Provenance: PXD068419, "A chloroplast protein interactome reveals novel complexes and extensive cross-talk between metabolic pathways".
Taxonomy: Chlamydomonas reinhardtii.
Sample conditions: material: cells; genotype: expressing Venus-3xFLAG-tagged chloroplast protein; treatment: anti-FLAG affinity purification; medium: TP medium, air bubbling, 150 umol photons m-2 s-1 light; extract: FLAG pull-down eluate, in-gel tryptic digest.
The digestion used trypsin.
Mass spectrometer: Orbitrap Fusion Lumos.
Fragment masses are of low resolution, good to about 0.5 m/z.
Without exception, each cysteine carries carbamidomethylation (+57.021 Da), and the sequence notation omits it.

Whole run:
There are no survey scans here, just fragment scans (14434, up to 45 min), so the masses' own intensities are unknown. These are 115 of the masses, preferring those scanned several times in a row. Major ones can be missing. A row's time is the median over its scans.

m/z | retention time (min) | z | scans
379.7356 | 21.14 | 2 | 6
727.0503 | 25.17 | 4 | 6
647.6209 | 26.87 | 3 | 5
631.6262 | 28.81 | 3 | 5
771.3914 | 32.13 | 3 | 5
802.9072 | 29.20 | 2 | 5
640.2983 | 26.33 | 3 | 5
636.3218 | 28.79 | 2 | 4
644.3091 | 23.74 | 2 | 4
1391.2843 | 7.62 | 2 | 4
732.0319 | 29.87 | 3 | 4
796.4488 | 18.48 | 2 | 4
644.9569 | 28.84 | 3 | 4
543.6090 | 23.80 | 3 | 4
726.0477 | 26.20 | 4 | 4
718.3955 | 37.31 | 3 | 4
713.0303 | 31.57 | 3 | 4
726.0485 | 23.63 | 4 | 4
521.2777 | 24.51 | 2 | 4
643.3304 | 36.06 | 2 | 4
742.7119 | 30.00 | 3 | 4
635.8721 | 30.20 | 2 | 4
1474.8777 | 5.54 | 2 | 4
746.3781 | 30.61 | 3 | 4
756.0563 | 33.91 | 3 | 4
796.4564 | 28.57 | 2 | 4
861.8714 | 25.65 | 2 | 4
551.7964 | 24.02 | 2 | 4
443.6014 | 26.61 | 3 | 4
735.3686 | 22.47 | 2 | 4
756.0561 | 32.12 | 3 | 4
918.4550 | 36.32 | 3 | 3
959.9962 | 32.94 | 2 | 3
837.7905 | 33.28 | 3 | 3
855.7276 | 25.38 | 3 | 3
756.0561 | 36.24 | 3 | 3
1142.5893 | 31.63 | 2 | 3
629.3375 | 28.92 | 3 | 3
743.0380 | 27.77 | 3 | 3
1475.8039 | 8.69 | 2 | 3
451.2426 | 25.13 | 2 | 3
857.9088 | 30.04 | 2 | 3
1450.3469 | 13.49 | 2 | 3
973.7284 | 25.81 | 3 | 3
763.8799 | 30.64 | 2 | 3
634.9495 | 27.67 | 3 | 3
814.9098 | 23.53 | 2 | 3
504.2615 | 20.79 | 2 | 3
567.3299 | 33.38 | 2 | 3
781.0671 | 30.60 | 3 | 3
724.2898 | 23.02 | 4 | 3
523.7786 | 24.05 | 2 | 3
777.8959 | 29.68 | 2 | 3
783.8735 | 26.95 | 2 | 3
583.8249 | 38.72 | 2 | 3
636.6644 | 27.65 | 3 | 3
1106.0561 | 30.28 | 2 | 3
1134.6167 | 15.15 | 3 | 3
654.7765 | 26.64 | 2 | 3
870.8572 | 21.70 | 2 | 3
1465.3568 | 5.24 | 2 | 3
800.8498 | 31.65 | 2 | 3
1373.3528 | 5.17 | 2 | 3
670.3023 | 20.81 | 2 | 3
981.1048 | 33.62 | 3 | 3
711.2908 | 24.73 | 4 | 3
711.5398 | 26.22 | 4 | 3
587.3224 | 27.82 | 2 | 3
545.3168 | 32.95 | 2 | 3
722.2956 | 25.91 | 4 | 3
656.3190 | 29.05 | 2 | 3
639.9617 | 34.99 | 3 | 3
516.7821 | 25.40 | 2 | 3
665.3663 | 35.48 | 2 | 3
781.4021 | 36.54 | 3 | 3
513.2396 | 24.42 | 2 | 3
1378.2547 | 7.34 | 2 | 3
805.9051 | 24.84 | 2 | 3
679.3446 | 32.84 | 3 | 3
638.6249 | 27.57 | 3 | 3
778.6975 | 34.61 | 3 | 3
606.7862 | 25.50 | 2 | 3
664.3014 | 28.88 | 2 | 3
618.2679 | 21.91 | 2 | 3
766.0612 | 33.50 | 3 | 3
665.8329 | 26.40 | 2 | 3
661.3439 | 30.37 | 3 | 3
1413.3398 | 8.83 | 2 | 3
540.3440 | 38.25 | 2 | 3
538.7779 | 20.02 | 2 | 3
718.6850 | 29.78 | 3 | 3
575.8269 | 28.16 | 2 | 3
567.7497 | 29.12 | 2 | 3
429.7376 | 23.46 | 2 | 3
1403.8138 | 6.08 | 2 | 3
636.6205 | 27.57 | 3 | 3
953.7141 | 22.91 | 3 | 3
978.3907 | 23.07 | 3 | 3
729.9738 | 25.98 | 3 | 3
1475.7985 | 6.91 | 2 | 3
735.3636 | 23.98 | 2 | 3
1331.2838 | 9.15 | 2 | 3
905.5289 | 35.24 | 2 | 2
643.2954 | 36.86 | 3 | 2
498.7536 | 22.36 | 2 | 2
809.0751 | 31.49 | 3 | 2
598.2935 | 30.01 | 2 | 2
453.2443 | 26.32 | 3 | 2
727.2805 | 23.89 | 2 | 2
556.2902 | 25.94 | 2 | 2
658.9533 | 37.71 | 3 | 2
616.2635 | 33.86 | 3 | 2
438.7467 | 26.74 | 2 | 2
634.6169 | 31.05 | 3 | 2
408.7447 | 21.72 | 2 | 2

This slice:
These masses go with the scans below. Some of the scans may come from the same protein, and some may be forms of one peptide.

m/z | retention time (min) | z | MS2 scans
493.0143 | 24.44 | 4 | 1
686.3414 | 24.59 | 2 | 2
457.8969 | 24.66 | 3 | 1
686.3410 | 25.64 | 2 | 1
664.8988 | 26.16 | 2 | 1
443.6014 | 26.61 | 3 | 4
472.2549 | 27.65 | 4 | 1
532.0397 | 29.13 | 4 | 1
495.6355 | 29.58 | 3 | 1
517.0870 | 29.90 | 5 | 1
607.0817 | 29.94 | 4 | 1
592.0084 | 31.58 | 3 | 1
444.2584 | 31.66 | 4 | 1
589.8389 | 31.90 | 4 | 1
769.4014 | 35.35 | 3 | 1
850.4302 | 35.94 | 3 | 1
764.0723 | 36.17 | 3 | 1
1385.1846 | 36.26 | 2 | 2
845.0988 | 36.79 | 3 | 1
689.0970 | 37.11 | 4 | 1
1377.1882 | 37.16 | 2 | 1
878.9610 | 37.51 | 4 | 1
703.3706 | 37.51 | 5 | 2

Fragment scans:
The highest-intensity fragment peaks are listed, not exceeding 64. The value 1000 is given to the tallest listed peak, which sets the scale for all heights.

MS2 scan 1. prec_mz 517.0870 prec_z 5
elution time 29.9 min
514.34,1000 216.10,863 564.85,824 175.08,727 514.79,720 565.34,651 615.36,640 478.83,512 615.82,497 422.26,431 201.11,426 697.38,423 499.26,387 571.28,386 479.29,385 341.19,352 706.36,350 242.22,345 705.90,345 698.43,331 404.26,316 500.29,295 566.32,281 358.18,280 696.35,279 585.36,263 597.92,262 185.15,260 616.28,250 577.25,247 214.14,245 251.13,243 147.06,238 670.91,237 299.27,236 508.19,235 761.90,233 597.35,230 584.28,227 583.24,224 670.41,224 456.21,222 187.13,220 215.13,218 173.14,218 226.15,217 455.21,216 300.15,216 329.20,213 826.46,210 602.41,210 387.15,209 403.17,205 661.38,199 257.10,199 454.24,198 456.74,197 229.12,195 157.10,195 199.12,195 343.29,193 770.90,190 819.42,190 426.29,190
Possible peptides: {"SQLKNPQDIEAQTTALQIASLRR": "almost certain"}
From: Rhodanese domain-containing protein (CHLRE_12g497300v5, A8JGM1)
Labelled peaks: y1 175.08 | y5 602.41 | y7^2 422.26 | y8^2 478.83 | y10^2 564.85 | y11^2 615.36 | b2 216.10 | b3 329.20 | b4^2 229.12 | b5 571.28 | b8^2 456.21 | b10^2 577.25 | y3-H2O 426.29 | y5-NH3 585.36 | b2-NH3 199.12

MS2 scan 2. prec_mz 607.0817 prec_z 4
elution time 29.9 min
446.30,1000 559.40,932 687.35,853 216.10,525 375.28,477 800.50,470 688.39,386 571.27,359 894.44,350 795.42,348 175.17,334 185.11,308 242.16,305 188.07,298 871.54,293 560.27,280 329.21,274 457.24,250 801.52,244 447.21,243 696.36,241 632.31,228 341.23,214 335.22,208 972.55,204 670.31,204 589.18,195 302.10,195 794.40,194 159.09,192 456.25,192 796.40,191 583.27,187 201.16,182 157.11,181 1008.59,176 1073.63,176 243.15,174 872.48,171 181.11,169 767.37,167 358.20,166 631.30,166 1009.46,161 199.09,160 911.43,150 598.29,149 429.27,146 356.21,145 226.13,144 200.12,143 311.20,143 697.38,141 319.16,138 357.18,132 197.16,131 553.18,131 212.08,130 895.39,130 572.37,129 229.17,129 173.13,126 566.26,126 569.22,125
Relative to scan 1, the neutral mass is about 156.10 Da lighter. The peaks in common include that scan's b2, b3, b4^2, b5, b8^2 and y1. Moved by the same mass: that scan's y5 to 446.30 (y4 here).
Possible peptides: {"SQLKNPQDIEAQTTALQIASLR": "almost certain"}
From: Rhodanese domain-containing protein (CHLRE_12g497300v5, A8JGM1)
Labelled peaks: y1 175.17 | y3 375.28 | y4 446.30 | y5 559.40 | y6 687.35 | y7 800.50 | y8 871.54 | y9 972.55 | y10 1073.63 | b2 216.10 | b3 329.21 | b4 457.24 | b4^2 229.17 | b5 571.27 | b8 911.43 | b8^2 456.25 | y1-H2O 157.11 | y3-NH3 358.20 | b2-NH3 199.09 | b3-H2O 311.20 | b8-NH3 894.44 | a2 188.07 | y4-NH3 or a4 429.27 | y4 M+1 447.21 | y5 M+1 560.27 | b5 M+1 572.37 | y6 M+1 688.39 | y7 M+1 801.52 | y8 M+1 872.48 | b8-NH3 M+1 895.39

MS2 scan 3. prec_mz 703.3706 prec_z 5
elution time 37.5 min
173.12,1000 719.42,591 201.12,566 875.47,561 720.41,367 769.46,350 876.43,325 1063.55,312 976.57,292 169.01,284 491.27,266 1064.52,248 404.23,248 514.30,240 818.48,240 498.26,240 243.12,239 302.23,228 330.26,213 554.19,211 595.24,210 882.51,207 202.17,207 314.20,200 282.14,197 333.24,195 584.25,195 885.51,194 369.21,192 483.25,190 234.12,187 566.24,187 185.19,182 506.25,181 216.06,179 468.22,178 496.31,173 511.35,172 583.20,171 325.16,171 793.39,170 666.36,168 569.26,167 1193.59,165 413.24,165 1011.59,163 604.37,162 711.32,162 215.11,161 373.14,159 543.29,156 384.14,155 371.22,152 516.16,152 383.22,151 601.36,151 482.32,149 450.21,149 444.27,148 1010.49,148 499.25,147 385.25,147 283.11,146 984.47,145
Possible peptides: {"TVELASPALEAAAPAISNTVSDVLESTGVDLSAVSK": "highly likely"}
From: Rhodanese domain-containing protein (CHLRE_12g497300v5, A8JGM1)
Labelled peaks: y2 234.12 | y3 333.24 | y4 404.23 | y5 491.27 | y6 604.37 | y7 719.42 | y8 818.48 | y9 875.47 | y10 976.57 | y11 1063.55 | b2 201.12 | b3 330.26 | b5 514.30 | b6 601.36 | b8 769.46 | b9 882.51 | b10 1011.59 | b5-H2O 496.31 | a2 173.12 | a3 302.23 | y9 M+1 876.43 | y11 M+1 1064.52

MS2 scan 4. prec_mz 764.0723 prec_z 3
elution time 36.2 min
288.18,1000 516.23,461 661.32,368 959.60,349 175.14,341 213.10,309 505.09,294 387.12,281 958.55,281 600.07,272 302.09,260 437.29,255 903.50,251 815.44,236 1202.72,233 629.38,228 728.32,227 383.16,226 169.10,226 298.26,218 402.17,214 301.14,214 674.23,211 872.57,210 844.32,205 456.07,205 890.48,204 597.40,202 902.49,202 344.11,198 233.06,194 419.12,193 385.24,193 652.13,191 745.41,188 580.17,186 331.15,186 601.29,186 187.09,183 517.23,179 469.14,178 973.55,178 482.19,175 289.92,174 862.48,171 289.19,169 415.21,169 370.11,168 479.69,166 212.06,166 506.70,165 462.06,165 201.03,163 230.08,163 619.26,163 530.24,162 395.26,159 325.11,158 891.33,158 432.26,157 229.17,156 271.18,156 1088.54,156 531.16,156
Possible peptides: {"MTSAVALDTVVNDASSVLIDIR": "almost certain"}
From: Rhodanese domain-containing protein (CHLRE_12g497300v5, A8JGM1)
Labelled peaks: y1 175.14 | y2 288.18 | y4 516.23 | y5 629.38 | y6 728.32 | y7 815.44 | y8 902.49 | y9 973.55 | b2 233.06 | b7 674.23 | b9 890.48 | y2-NH3 271.18 | y3-H2O 385.24 | b3-H2O 302.09 | y10 or b11 1088.54 | y11 or b12 1202.72 | y4 M+1 517.23

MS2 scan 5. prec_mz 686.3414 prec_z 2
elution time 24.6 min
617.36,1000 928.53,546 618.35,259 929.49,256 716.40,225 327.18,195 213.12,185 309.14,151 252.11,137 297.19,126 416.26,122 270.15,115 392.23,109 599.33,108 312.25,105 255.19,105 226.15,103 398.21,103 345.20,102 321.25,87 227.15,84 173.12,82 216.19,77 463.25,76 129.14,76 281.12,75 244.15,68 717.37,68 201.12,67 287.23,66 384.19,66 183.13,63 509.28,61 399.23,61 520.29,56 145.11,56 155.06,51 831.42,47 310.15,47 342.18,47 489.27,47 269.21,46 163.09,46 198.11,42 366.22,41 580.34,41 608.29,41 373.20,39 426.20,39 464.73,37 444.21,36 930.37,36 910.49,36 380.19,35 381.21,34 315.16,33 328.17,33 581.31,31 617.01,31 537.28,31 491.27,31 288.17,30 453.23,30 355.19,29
Possible peptides: {"EASGVPDVPGAASSK": "almost certain"}
From: Rhodanese domain-containing protein (CHLRE_12g497300v5, A8JGM1)
Labelled peaks: y3 321.25 | y4 392.23 | y5 463.25 | y6 520.29 | y7 617.36 | y7^2 309.14 | y8 716.40 | y9 831.42 | y10 928.53 | y10^2 464.73 | b2 201.12 | b3 288.17 | b4 345.20 | b5 444.21 | y1-H2O 129.14 | y2-H2O 216.19 | y7-H2O 599.33 | y10-H2O 910.49 | b2-H2O 183.13 | b3-H2O 270.15 | b4-H2O 327.18 | b5-H2O 426.20 | a2 173.12 | a5 or y9^2 416.26 | y7 M+1 618.35 | y8 M+1 717.37 | y10 M+1 929.49

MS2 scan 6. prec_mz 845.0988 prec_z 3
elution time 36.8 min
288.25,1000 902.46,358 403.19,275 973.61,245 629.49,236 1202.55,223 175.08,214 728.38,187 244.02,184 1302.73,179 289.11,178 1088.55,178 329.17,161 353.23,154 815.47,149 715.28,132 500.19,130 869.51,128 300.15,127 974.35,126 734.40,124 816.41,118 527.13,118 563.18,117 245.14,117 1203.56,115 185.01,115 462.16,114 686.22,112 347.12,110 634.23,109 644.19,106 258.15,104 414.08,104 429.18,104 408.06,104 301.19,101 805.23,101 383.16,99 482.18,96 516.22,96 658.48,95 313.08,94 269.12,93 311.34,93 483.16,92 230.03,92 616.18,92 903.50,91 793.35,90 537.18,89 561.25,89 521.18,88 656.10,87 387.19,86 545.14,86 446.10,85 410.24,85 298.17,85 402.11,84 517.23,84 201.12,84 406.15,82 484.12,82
Compared with scan 4, the neutral mass is about 243.08 Da heavier. The peaks in common include that scan's y1, y2, y4, y5, y6, y7, y8 and y9.
Possible peptides: {"AGDMTSAVALDTVVNDASSVLIDIR": "almost certain"}
From: Rhodanese domain-containing protein (CHLRE_12g497300v5, A8JGM1)
Labelled peaks: y1 175.08 | y2 288.25 | y3 403.19 | y4 516.22 | y5 629.49 | y6 728.38 | y7 815.47 | y8 902.46 | y9 973.61 | y10 1088.55 | y11 1202.55 | b3 244.02 | b6 563.18 | b7 634.23 | b6-H2O 545.14 | b7-H2O 616.18 | b8-H2O 715.28 | a4 347.12 | y11 M+1 1203.56

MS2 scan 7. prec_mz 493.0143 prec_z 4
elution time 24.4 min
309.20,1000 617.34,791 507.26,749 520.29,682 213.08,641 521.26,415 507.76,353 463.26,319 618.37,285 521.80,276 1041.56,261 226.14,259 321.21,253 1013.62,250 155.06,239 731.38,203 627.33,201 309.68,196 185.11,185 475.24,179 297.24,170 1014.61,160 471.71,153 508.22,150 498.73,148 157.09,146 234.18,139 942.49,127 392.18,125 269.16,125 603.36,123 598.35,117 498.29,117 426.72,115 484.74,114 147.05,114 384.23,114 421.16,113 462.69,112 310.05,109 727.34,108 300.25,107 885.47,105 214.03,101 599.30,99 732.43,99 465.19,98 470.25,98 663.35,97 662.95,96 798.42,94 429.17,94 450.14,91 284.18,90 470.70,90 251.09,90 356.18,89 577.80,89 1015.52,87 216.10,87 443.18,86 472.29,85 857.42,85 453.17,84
Compared with scan 5, the neutral mass is about 597.36 Da heavier. The peaks in common include that scan's y3, y4, y5, y6, y7 and y7^2. Moved by the same mass: that scan's b2 to 798.42 (b7 here), b3 to 885.47 (b8 here), b4 to 942.49 (b9 here), b5 to 1041.56 (b10 here).
Possible peptides: {"AIREKEASGVPDVPGAASSK": "almost certain"}
From: Rhodanese domain-containing protein (CHLRE_12g497300v5, A8JGM1)
Labelled peaks: y1 147.05 | y2 234.18 | y3 321.21 | y4 392.18 | y5 463.26 | y6 520.29 | y7 617.34 | y7^2 309.20 | b2 185.11 | b4 470.25 | b5 598.35 | b6 727.34 | b7 798.42 | b8 885.47 | b9 942.49 | b10 1041.56 | b12^2 627.33 | y2-H2O 216.10 | a2 157.09 | y7 M+1 618.37

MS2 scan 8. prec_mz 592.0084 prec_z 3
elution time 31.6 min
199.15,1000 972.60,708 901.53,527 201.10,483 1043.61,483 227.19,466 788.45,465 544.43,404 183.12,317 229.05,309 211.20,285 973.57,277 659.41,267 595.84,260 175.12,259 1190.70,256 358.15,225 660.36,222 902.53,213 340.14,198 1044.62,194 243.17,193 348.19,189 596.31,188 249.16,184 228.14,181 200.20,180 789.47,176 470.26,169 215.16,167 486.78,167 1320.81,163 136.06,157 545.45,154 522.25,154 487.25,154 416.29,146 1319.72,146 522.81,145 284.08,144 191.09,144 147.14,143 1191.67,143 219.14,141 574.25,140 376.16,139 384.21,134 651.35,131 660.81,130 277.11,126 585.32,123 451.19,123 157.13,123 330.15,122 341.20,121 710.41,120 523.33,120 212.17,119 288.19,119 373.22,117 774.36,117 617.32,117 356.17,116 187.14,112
Possible peptides: {"LLEVEFAALEDKKLR": "almost certain"}
From: Rhodanese domain-containing protein (CHLRE_12g497300v5, A8JGM1)
Labelled peaks: y1 175.12 | y2 288.19 | y3 416.29 | y4 544.43 | y5 659.41 | y6 788.45 | y7 901.53 | y7^2 451.19 | y8 972.60 | y8^2 486.78 | y9 1043.61 | y9^2 522.25 | y10 1190.70 | y10^2 595.84 | y11 1319.72 | y13^2 774.36 | b2 227.19 | b3 356.17 | y1-H2O 157.13 | a2 199.15 | y4 M+1 545.45 | y6 M+1 789.47 | y7 M+1 902.53 | y8 M+1 973.57 | y9 M+1 1044.62 | y10 M+1 1191.67

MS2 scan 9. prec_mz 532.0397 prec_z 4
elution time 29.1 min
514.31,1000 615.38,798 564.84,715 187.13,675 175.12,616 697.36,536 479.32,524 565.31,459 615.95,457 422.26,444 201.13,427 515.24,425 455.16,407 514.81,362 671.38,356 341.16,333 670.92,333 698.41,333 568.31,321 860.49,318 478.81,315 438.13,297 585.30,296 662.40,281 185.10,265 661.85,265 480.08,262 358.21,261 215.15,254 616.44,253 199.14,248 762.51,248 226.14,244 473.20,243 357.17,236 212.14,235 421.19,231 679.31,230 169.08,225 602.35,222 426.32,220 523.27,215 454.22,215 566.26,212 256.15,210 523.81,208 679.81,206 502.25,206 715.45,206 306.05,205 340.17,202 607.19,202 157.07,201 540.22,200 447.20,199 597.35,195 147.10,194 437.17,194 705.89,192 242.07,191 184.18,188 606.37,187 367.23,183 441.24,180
Compared with scan 1, the neutral mass is about 456.27 Da lighter. Recurring here: scan 1's y1, y5, y7^2, y8^2, y10^2 and y11^2.
Possible peptides: {"NPQDIEAQTTALQIASLRR": "almost certain"}
From: Rhodanese domain-containing protein (CHLRE_12g497300v5, A8JGM1)
Labelled peaks: y1 175.12 | y5 602.35 | y6 715.45 | y7^2 422.26 | y8^2 478.81 | y9^2 514.31 | y10^2 564.84 | y11^2 615.38 | y12^2 679.81 | y18^3 671.38 | b2 212.14 | b3 340.17 | b4 455.16 | b5 568.31 | b6 697.36 | b14^2 762.51 | y3-H2O 426.32 | b4-H2O 437.17 | b4-NH3 438.13 | a2 184.18 | b11^2 or y5-NH3 585.30 | b13^2 or y13-H2O^2 705.89

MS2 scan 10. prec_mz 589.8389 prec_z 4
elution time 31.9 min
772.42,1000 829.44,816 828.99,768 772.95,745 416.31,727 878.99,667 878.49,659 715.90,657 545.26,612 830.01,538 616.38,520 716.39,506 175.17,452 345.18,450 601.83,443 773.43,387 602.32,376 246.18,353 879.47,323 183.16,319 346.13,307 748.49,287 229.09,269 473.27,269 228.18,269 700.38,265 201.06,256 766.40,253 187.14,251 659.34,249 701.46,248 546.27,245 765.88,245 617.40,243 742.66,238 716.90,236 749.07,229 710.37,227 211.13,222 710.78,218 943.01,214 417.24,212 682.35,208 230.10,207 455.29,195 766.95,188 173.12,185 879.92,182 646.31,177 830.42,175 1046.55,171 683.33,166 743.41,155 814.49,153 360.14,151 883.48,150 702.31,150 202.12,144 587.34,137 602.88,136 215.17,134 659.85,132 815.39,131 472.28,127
Possible peptides: {"INSGTKVILLDRYGPLAEAVAR": "almost certain"}
From: Rhodanese domain-containing protein (CHLRE_12g497300v5, A8JGM1)
Labelled peaks: y1 175.17 | y2 246.18 | y3 345.18 | y3^2 173.12 | y4 416.31 | y5 545.26 | y6 616.38 | y9 883.48 | y10 1046.55 | y11^2 601.83 | y12^2 659.34 | y13^2 715.90 | y14^2 772.42 | y15^2 829.44 | y16^2 878.99 | y20^3 710.78 | b2 228.18 | b5 473.27 | b7 700.38 | b14^2 765.88 | b15^2 814.49 | b2-NH3 211.13 | b5-H2O 455.29 | b7-H2O 682.35 | y4 M+1 417.24 | y5 M+1 546.27 | y6 M+1 617.40

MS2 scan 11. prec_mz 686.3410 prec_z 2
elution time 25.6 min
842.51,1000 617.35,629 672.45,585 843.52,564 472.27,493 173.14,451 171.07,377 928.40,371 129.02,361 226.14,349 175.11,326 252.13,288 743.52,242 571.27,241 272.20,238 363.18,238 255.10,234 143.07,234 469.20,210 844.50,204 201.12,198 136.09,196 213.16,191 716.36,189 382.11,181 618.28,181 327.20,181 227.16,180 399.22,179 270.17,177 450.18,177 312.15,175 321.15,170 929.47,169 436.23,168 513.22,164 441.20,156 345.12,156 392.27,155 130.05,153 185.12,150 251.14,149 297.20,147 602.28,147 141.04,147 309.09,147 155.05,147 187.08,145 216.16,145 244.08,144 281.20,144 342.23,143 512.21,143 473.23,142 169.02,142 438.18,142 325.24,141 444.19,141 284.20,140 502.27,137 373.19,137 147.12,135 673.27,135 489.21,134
Same precursor as scan 5. Recurring here: that scan's b2, b4, b5, y3, y4, y7, y8 and y10.
Possible peptides: {"EASGVPDVPGAASSK": "almost certain"}
From: Rhodanese domain-containing protein (CHLRE_12g497300v5, A8JGM1)
Labelled peaks: y1 147.12 | y3 321.15 | y4 392.27 | y7 617.35 | y8 716.36 | y10 928.40 | b2 201.12 | b4 345.12 | b5 444.19 | y1-H2O 129.02 | y2-H2O 216.16 | y6-H2O 502.27 | b3-H2O 270.17 | b4-H2O 327.20 | a2 173.14 | a6 513.22 | y7 M+1 618.28 | y10 M+1 929.47

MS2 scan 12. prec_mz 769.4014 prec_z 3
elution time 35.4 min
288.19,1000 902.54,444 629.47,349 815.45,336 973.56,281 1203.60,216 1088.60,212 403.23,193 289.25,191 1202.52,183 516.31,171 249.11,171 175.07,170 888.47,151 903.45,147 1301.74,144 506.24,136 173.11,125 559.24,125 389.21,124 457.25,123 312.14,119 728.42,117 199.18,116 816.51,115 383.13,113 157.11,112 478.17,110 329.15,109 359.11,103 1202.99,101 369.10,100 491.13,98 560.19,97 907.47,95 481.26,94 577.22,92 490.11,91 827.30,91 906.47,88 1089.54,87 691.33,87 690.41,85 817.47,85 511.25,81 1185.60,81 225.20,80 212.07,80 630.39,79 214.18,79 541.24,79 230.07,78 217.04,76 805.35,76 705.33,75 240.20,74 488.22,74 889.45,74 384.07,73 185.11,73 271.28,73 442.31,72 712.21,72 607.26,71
Compared with scan 4, this peptide measures about 15.99 Da heavier. The peaks in common include that scan's y1, y2, y4, y5, y6, y7, y8 and y9. Moved by the same mass: scan 4's b2 to 249.11, b7 to 690.41, b9 to 906.47.
Possible peptides: {"M[Oxidation]TSAVALDTVVNDASSVLIDIR": "almost certain"}
From: Rhodanese domain-containing protein (CHLRE_12g497300v5, A8JGM1)
Labelled peaks: y1 175.07 | y2 288.19 | y3 403.23 | y4 516.31 | y5 629.47 | y6 728.42 | y7 815.45 | y8 902.54 | y9 973.56 | y10 1088.60 | y11 1202.52 | y12 1301.74 | b2 249.11 | b5 506.24 | b6 577.22 | b7 690.41 | b8 805.35 | b9 906.47 | y1-H2O 157.11 | y2-NH3 271.28 | y11-NH3 1185.60 | b4-H2O 389.21 | b5-H2O 488.22 | b6-H2O 559.24 | b9-H2O 888.47 | y5 M+1 630.39 | y7 M+1 816.51 | b9-H2O M+1 889.45 | y8 M+1 903.45 | y10 M+1 1089.54

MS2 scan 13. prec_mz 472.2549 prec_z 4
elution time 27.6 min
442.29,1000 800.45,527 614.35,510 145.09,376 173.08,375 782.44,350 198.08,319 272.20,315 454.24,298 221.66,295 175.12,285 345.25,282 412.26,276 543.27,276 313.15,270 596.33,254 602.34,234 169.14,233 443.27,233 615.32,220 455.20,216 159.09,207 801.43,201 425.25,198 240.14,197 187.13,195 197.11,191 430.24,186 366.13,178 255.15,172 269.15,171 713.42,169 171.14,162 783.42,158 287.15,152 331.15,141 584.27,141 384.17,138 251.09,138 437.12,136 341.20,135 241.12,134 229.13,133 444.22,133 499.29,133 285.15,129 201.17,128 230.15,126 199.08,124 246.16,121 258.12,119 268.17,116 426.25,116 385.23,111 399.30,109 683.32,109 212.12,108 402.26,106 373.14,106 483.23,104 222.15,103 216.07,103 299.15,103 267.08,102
Possible peptides: {"TAGTVGDVAGSAVSVATPVAR": "almost certain"}
From: Rhodanese domain-containing protein (CHLRE_12g497300v5, A8JGM1)
Labelled peaks: y1 175.12 | y2 246.16 | y3 345.25 | y4 442.29 | y5 543.27 | y5^2 272.20 | y6 614.35 | y7 713.42 | y8 800.45 | b2 173.08 | b4 331.15 | b5 430.24 | b7 602.34 | y2-NH3 229.13 | y4-NH3 425.25 | y6-H2O 596.33 | y8-H2O 782.44 | b3-H2O 212.12 | b4-H2O 313.15 | b5-H2O 412.26 | b8-H2O 683.32 | a2 145.09 | a5 402.26 | b7-H2O or y13-H2O^2 584.27 | y4 M+1 443.27 | y6 M+1 615.32 | y8 M+1 801.43

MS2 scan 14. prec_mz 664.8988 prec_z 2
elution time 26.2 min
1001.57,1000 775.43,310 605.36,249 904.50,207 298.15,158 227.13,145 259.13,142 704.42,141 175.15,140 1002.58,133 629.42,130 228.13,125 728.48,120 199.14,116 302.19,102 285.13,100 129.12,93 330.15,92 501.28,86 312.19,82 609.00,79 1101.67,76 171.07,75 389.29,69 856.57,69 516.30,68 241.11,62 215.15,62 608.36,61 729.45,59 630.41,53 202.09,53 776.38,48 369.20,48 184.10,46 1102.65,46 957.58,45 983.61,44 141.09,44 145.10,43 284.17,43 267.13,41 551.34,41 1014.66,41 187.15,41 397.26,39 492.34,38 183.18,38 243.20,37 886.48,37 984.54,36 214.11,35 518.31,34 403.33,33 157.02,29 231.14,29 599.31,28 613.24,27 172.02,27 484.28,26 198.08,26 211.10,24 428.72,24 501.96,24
Possible peptides: {"INSGTKVILLDR": "almost certain"}
From: Rhodanese domain-containing protein (CHLRE_12g497300v5, A8JGM1)
Labelled peaks: y1 175.15 | y3 403.33 | y4 516.30 | y5 629.42 | y6 728.48 | y7 856.57 | y8 957.58 | y9 1014.66 | y10 1101.67 | y10^2 551.34 | y11^2 608.36 | b2 228.13 | y1-H2O 157.02 | b2-NH3 211.10 | b3-NH3 298.15 | y5 M+1 630.41 | y6 M+1 729.45 | y10 M+1 1102.65

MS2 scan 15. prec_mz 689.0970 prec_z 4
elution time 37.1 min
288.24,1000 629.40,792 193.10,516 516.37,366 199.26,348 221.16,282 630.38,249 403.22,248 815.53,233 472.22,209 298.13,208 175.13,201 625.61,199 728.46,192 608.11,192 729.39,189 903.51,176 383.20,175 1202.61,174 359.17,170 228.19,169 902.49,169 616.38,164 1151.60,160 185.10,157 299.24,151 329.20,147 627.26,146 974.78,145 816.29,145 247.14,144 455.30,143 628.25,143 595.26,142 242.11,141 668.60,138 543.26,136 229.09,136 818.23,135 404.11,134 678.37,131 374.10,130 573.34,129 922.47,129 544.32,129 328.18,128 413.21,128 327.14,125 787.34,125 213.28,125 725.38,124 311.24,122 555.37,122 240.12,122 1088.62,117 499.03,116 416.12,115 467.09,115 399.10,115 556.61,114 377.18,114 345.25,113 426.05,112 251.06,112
Compared with scan 6, the neutral mass is about 220.08 Da heavier. Shared peaks include scan 6's y3, y4, y5, y6, y7, y8, y10 and y11.
Possible peptides: {"GYAGDMTSAVALDTVVNDASSVLIDIR": "highly likely"}
From: Rhodanese domain-containing protein (CHLRE_12g497300v5, A8JGM1)
Labelled peaks: y1 175.13 | y2 288.24 | y3 403.22 | y4 516.37 | y5 629.40 | y6 728.46 | y7 815.53 | y8 902.49 | y10 1088.62 | y11 1202.61 | b2 221.16 | b6 595.26 | b13^2 627.26 | a2 193.10 | y5 M+1 630.38

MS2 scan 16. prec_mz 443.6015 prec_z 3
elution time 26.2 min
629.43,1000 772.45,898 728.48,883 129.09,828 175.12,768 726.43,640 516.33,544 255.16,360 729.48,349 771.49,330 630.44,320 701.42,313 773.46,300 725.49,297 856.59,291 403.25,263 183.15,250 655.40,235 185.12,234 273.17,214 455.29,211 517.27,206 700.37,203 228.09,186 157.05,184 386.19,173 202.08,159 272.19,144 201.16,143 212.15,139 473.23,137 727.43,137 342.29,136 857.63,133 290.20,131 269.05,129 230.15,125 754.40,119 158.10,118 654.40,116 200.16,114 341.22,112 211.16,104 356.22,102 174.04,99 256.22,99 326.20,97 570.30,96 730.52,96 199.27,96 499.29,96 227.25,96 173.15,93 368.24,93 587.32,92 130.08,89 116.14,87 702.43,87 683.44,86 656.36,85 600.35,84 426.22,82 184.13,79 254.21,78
Same neutral mass as scan 14, at another charge and at about the same time. Shared peaks include scan 14's b2, y1, y3, y4, y5, y6 and y7.
Possible peptides: {"INSGTKVILLDR": "almost certain"}
From: Rhodanese domain-containing protein (CHLRE_12g497300v5, A8JGM1)
Labelled peaks: y1 175.12 | y2 290.20 | y3 403.25 | y3^2 202.08 | y4 516.33 | y5 629.43 | y6 728.48 | y7 856.59 | b2 228.09 | b5 473.23 | b7 700.37 | y2-H2O 272.19 | y2-NH3 273.17 | y3-NH3 386.19 | b2-NH3 211.16 | a2 200.16 | y4 M+1 517.27 | y5 M+1 630.44 | y6 M+1 729.48 | y7 M+1 857.63

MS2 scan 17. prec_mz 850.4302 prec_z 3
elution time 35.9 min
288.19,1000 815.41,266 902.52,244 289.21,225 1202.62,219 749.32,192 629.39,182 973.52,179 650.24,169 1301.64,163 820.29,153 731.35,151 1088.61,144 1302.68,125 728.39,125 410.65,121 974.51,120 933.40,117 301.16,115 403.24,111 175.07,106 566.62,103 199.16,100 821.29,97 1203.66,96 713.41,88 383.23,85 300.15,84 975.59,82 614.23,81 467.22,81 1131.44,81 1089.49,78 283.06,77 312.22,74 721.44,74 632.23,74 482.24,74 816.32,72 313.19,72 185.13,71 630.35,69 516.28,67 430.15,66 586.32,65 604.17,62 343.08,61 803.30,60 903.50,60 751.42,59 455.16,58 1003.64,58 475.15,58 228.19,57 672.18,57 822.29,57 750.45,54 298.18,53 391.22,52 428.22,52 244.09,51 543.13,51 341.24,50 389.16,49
Compared with scan 6, the neutral mass is about 15.99 Da heavier. Recurring here: scan 6's y4, y5, y6, y7, y8, y9, y10 and y11. Moved by the same mass: scan 6's b7 to 650.24.
Possible peptides: {"AGDM[Oxidation]TSAVALDTVVNDASSVLIDIR": "almost certain"}
From: Rhodanese domain-containing protein (CHLRE_12g497300v5, A8JGM1)
Labelled peaks: y1 175.07 | y2 288.19 | y3 403.24 | y4 516.28 | y5 629.39 | y6 728.39 | y7 815.41 | y8 902.52 | y9 973.52 | y10 1088.61 | y11 1202.62 | y12 1301.64 | y14^2 751.42 | b3 244.09 | b4 391.22 | b7 650.24 | b8 749.32 | b9 820.29 | b9^2 410.65 | b10 933.40 | b10^2 467.22 | b7-H2O 632.23 | b15^2 or b8-H2O 731.35 | b12-H2O or b23^2 1131.44 | y5 M+1 630.35 | b8 M+1 750.45 | y7 M+1 816.32 | b9 M+1 821.29 | y8 M+1 903.50 | y9 M+1 974.51 | y10 M+1 1089.49 | y11 M+1 1203.66 | y12 M+1 1302.68

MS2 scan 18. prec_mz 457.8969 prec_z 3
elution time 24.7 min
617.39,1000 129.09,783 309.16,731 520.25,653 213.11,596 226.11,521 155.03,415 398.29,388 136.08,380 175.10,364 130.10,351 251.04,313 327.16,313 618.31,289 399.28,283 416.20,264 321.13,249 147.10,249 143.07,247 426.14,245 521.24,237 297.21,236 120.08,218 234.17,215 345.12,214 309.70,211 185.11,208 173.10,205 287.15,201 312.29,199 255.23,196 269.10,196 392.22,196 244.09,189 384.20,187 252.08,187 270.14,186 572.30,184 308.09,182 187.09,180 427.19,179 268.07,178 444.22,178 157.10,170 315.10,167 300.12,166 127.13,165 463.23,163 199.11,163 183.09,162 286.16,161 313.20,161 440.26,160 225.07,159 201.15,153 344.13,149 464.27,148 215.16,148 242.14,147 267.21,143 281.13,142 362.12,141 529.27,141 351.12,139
Same neutral mass as scan 5, in a different charge state and at about the same time. The peaks in common include that scan's b4, b5, y3, y4, y5, y6, y7 and y7^2.
Possible peptides: {"EASGVPDVPGAASSK": "almost certain"}
From: Rhodanese domain-containing protein (CHLRE_12g497300v5, A8JGM1)
Labelled peaks: y1 147.10 | y2 234.17 | y3 321.13 | y4 392.22 | y5 463.23 | y6 520.25 | y7 617.39 | y7^2 309.16 | b2 201.15 | b4 345.12 | b5 444.22 | y1-H2O 129.09 | b2-H2O 183.09 | b4-H2O 327.16 | b5-H2O 426.14 | y9^2 or a5 416.20 | y6 M+1 521.24 | y7 M+1 618.31

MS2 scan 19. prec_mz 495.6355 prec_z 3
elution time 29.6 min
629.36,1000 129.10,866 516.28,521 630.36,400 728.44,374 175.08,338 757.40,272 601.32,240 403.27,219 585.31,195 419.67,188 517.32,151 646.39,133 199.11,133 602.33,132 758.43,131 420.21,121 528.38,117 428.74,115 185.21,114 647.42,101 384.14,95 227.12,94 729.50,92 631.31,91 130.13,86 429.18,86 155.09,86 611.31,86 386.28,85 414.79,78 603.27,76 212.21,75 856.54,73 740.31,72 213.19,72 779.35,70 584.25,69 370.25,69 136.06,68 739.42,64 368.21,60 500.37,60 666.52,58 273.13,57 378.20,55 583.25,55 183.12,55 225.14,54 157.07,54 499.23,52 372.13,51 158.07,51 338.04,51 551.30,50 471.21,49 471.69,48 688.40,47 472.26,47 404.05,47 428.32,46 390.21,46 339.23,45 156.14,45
Against scan 14, the neutral mass is about 156.10 Da heavier. Shared peaks include scan 14's y1, y3, y4, y5, y6 and y10^2. Moved by the same mass: scan 14's b2 to 384.14 (b3 here).
Possible peptides: {"RINSGTKVILLDR": "almost certain"}
From: Rhodanese domain-containing protein (CHLRE_12g497300v5, A8JGM1)
Labelled peaks: y1 175.08 | y3 403.27 | y4 516.28 | y5 629.36 | y6 728.44 | y10^2 551.30 | b3 384.14 | b4 471.21 | b5 528.38 | b7 757.40 | y1-H2O 157.07 | y2-NH3 273.13 | b7-H2O 739.42 | a1 129.10 | b8-H2O^2 or y7-H2O^2 419.67 | b8^2 or y7^2 428.74 | y5-H2O or b6-H2O 611.31 | y4 M+1 517.32 | y5 M+1 630.36 | y6 M+1 729.50 | b7 M+1 758.43

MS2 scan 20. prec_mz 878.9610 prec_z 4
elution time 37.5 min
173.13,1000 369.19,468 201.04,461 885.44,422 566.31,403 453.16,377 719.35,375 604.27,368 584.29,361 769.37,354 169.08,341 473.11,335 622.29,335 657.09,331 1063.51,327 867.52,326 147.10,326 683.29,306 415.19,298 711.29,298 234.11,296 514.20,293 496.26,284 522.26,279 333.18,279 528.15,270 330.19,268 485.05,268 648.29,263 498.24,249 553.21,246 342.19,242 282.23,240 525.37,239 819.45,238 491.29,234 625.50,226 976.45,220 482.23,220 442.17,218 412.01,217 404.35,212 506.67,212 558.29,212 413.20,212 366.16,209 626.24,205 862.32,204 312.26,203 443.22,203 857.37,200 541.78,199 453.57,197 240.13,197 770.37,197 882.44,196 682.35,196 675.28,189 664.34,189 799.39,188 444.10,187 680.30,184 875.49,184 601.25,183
The same neutral mass as scan 3, at another charge and at about the same time. Shared peaks include that scan's y3, y4, y5, y6, y7, y9, y10 and y11.
Possible peptides: {"TVELASPALEAAAPAISNTVSDVLESTGVDLSAVSK": "highly likely"}
From: Rhodanese domain-containing protein (CHLRE_12g497300v5, A8JGM1)
Labelled peaks: y1 147.10 | y2 234.11 | y3 333.18 | y4 404.35 | y5 491.29 | y6 604.27 | y7 719.35 | y9 875.49 | y10 976.45 | y11 1063.51 | b2 201.04 | b3 330.19 | b5 514.20 | b6 601.25 | b8 769.37 | b9 882.44 | b5-H2O 496.26 | b7-H2O 680.30 | a2 173.13 | a4 415.19 | b8 M+1 770.37

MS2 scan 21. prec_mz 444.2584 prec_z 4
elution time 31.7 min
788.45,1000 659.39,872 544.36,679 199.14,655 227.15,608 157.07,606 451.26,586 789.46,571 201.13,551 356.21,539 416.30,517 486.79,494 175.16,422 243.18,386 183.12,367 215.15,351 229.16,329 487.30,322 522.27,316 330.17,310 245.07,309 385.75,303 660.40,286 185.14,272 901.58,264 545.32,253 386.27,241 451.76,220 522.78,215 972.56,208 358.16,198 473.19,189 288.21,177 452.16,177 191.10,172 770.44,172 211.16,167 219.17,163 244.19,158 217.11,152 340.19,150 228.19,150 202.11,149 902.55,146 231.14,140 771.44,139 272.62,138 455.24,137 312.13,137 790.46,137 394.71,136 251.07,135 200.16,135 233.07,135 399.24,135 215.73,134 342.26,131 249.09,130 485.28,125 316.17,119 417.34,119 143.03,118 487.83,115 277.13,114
The same neutral mass as scan 8, in a different charge state and at about the same time. Recurring here: that scan's y4, y5, y6, y7, y7^2, y8, y8^2 and y9^2.
Possible peptides: {"LLEVEFAALEDKKLR": "almost certain"}
From: Rhodanese domain-containing protein (CHLRE_12g497300v5, A8JGM1)
Labelled peaks: y1 175.16 | y2 288.21 | y3 416.30 | y4 544.36 | y5 659.39 | y5^2 330.17 | y6 788.45 | y6^2 394.71 | y7 901.58 | y7^2 451.26 | y8 972.56 | y8^2 486.79 | y9^2 522.27 | b2 227.15 | b3 356.21 | b4 455.24 | y1-H2O 157.07 | y3-NH3 399.24 | y6-H2O 770.44 | a2 199.14 | y3 M+1 417.34 | y4 M+1 545.32 | y6 M+1 789.46 | y7 M+1 902.55

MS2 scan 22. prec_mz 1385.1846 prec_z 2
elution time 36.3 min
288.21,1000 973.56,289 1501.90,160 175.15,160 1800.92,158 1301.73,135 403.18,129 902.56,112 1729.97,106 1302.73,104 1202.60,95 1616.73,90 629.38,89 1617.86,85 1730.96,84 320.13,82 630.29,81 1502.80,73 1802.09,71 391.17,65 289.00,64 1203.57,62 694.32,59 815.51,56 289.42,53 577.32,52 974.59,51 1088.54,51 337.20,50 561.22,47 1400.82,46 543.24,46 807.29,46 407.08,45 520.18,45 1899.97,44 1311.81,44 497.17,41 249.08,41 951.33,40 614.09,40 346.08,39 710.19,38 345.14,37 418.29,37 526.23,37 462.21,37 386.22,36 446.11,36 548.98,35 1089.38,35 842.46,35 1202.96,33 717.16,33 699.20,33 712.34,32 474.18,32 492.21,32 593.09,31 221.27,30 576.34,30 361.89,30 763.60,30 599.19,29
Relative to scan 15, this peptide measures about 16.00 Da heavier. Shared peaks include that scan's y1, y2, y3, y5, y7, y8, y10 and y11.
Possible peptides: {"GYAGDM[Oxidation]TSAVALDTVVNDASSVLIDIR": "almost certain"}
From: Rhodanese domain-containing protein (CHLRE_12g497300v5, A8JGM1)
Labelled peaks: y1 175.15 | y2 288.21 | y3 403.18 | y5 629.38 | y7 815.51 | y8 902.56 | y9 973.56 | y10 1088.54 | y11 1202.60 | y12 1301.73 | y13 1400.82 | y14 1501.90 | y15 1616.73 | y16 1729.97 | y17 1800.92 | y18 1899.97 | b7 712.34 | y3-NH3 386.22 | b5-H2O 446.11 | b6-H2O 593.09 | b7-H2O 694.32 | b10-H2O 951.33 | a9 842.46 | y9 M+1 974.59 | y10 M+1 1089.38 | y12 M+1 1302.73 | y14 M+1 1502.80 | y15 M+1 1617.86 | y16 M+1 1730.96 | y17 M+1 1802.09

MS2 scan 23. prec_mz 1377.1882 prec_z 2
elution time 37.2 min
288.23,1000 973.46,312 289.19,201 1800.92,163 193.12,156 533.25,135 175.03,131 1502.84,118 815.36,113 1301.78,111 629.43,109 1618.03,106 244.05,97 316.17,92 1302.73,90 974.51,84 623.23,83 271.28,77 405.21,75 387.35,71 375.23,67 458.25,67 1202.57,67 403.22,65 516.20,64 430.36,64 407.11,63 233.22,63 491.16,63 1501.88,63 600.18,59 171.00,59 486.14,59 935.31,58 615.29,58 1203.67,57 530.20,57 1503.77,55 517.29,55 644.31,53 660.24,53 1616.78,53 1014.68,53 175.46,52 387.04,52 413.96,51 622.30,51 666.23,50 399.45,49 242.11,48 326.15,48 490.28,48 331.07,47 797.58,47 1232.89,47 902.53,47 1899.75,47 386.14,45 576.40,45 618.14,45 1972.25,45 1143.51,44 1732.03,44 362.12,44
The same neutral mass as scan 15, in a different charge state and at about the same time. Shared peaks include scan 15's y1, y2, y3, y4, y5, y7, y8 and y11.
Possible peptides: {"GYAGDMTSAVALDTVVNDASSVLIDIR": "almost certain"}
From: Rhodanese domain-containing protein (CHLRE_12g497300v5, A8JGM1)
Labelled peaks: y1 175.03 | y2 288.23 | y3 403.22 | y4 516.20 | y5 629.43 | y7 815.36 | y8 902.53 | y9 973.46 | y11 1202.57 | y12 1301.78 | y14 1501.88 | y15 1616.78 | y17 1800.92 | y3-NH3 386.14 | y7-H2O 797.58 | b4-H2O 331.07 | b10-H2O 935.31 | a2 193.12 | y9 M+1 974.51 | y11 M+1 1203.67 | y12 M+1 1302.73

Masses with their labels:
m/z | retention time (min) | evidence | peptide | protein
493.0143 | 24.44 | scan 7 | AIREKEASGVPDVPGAASSK | Rhodanese domain-containing protein (A8JGM1)
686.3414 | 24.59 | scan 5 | EASGVPDVPGAASSK | Rhodanese domain-containing protein (A8JGM1)
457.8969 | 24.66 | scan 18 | EASGVPDVPGAASSK | Rhodanese domain-containing protein (A8JGM1)
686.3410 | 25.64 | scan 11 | EASGVPDVPGAASSK | Rhodanese domain-containing protein (A8JGM1)
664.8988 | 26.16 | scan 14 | INSGTKVILLDR | Rhodanese domain-containing protein (A8JGM1)
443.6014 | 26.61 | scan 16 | INSGTKVILLDR | Rhodanese domain-containing protein (A8JGM1)
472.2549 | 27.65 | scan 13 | TAGTVGDVAGSAVSVATPVAR | Rhodanese domain-containing protein (A8JGM1)
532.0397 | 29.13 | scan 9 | NPQDIEAQTTALQIASLRR | Rhodanese domain-containing protein (A8JGM1)
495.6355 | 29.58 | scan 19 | RINSGTKVILLDR | Rhodanese domain-containing protein (A8JGM1)
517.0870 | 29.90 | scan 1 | SQLKNPQDIEAQTTALQIASLRR | Rhodanese domain-containing protein (A8JGM1)
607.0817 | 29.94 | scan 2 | SQLKNPQDIEAQTTALQIASLR | Rhodanese domain-containing protein (A8JGM1)
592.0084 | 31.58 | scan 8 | LLEVEFAALEDKKLR | Rhodanese domain-containing protein (A8JGM1)
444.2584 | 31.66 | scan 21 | LLEVEFAALEDKKLR | Rhodanese domain-containing protein (A8JGM1)
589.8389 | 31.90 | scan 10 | INSGTKVILLDRYGPLAEAVAR | Rhodanese domain-containing protein (A8JGM1)
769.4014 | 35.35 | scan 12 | M[Oxidation]TSAVALDTVVNDASSVLIDIR | Rhodanese domain-containing protein (A8JGM1)
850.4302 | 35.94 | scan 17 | AGDM[Oxidation]TSAVALDTVVNDASSVLIDIR | Rhodanese domain-containing protein (A8JGM1)
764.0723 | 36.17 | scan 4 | MTSAVALDTVVNDASSVLIDIR | Rhodanese domain-containing protein (A8JGM1)
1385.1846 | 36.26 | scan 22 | GYAGDM[Oxidation]TSAVALDTVVNDASSVLIDIR | Rhodanese domain-containing protein (A8JGM1)
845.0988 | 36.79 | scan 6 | AGDMTSAVALDTVVNDASSVLIDIR | Rhodanese domain-containing protein (A8JGM1)
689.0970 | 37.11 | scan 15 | GYAGDMTSAVALDTVVNDASSVLIDIR | Rhodanese domain-containing protein (A8JGM1)
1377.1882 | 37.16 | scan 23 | GYAGDMTSAVALDTVVNDASSVLIDIR | Rhodanese domain-containing protein (A8JGM1)
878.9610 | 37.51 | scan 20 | TVELASPALEAAAPAISNTVSDVLESTGVDLSAVSK | Rhodanese domain-containing protein (A8JGM1)
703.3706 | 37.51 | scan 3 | TVELASPALEAAAPAISNTVSDVLESTGVDLSAVSK | Rhodanese domain-containing protein (A8JGM1)

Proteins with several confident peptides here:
- Scans 1, 2, 3, 4, 5, 6, 7, 8, 9, 10, 11, 12, 13, 14, 15, 16, 17, 18, 19, 20, 21, 22 and 23: 14 peptides of Rhodanese domain-containing protein (CHLRE_12g497300v5, A8JGM1). These scans cover residues 118-174 and 211-317 of its 378 residues.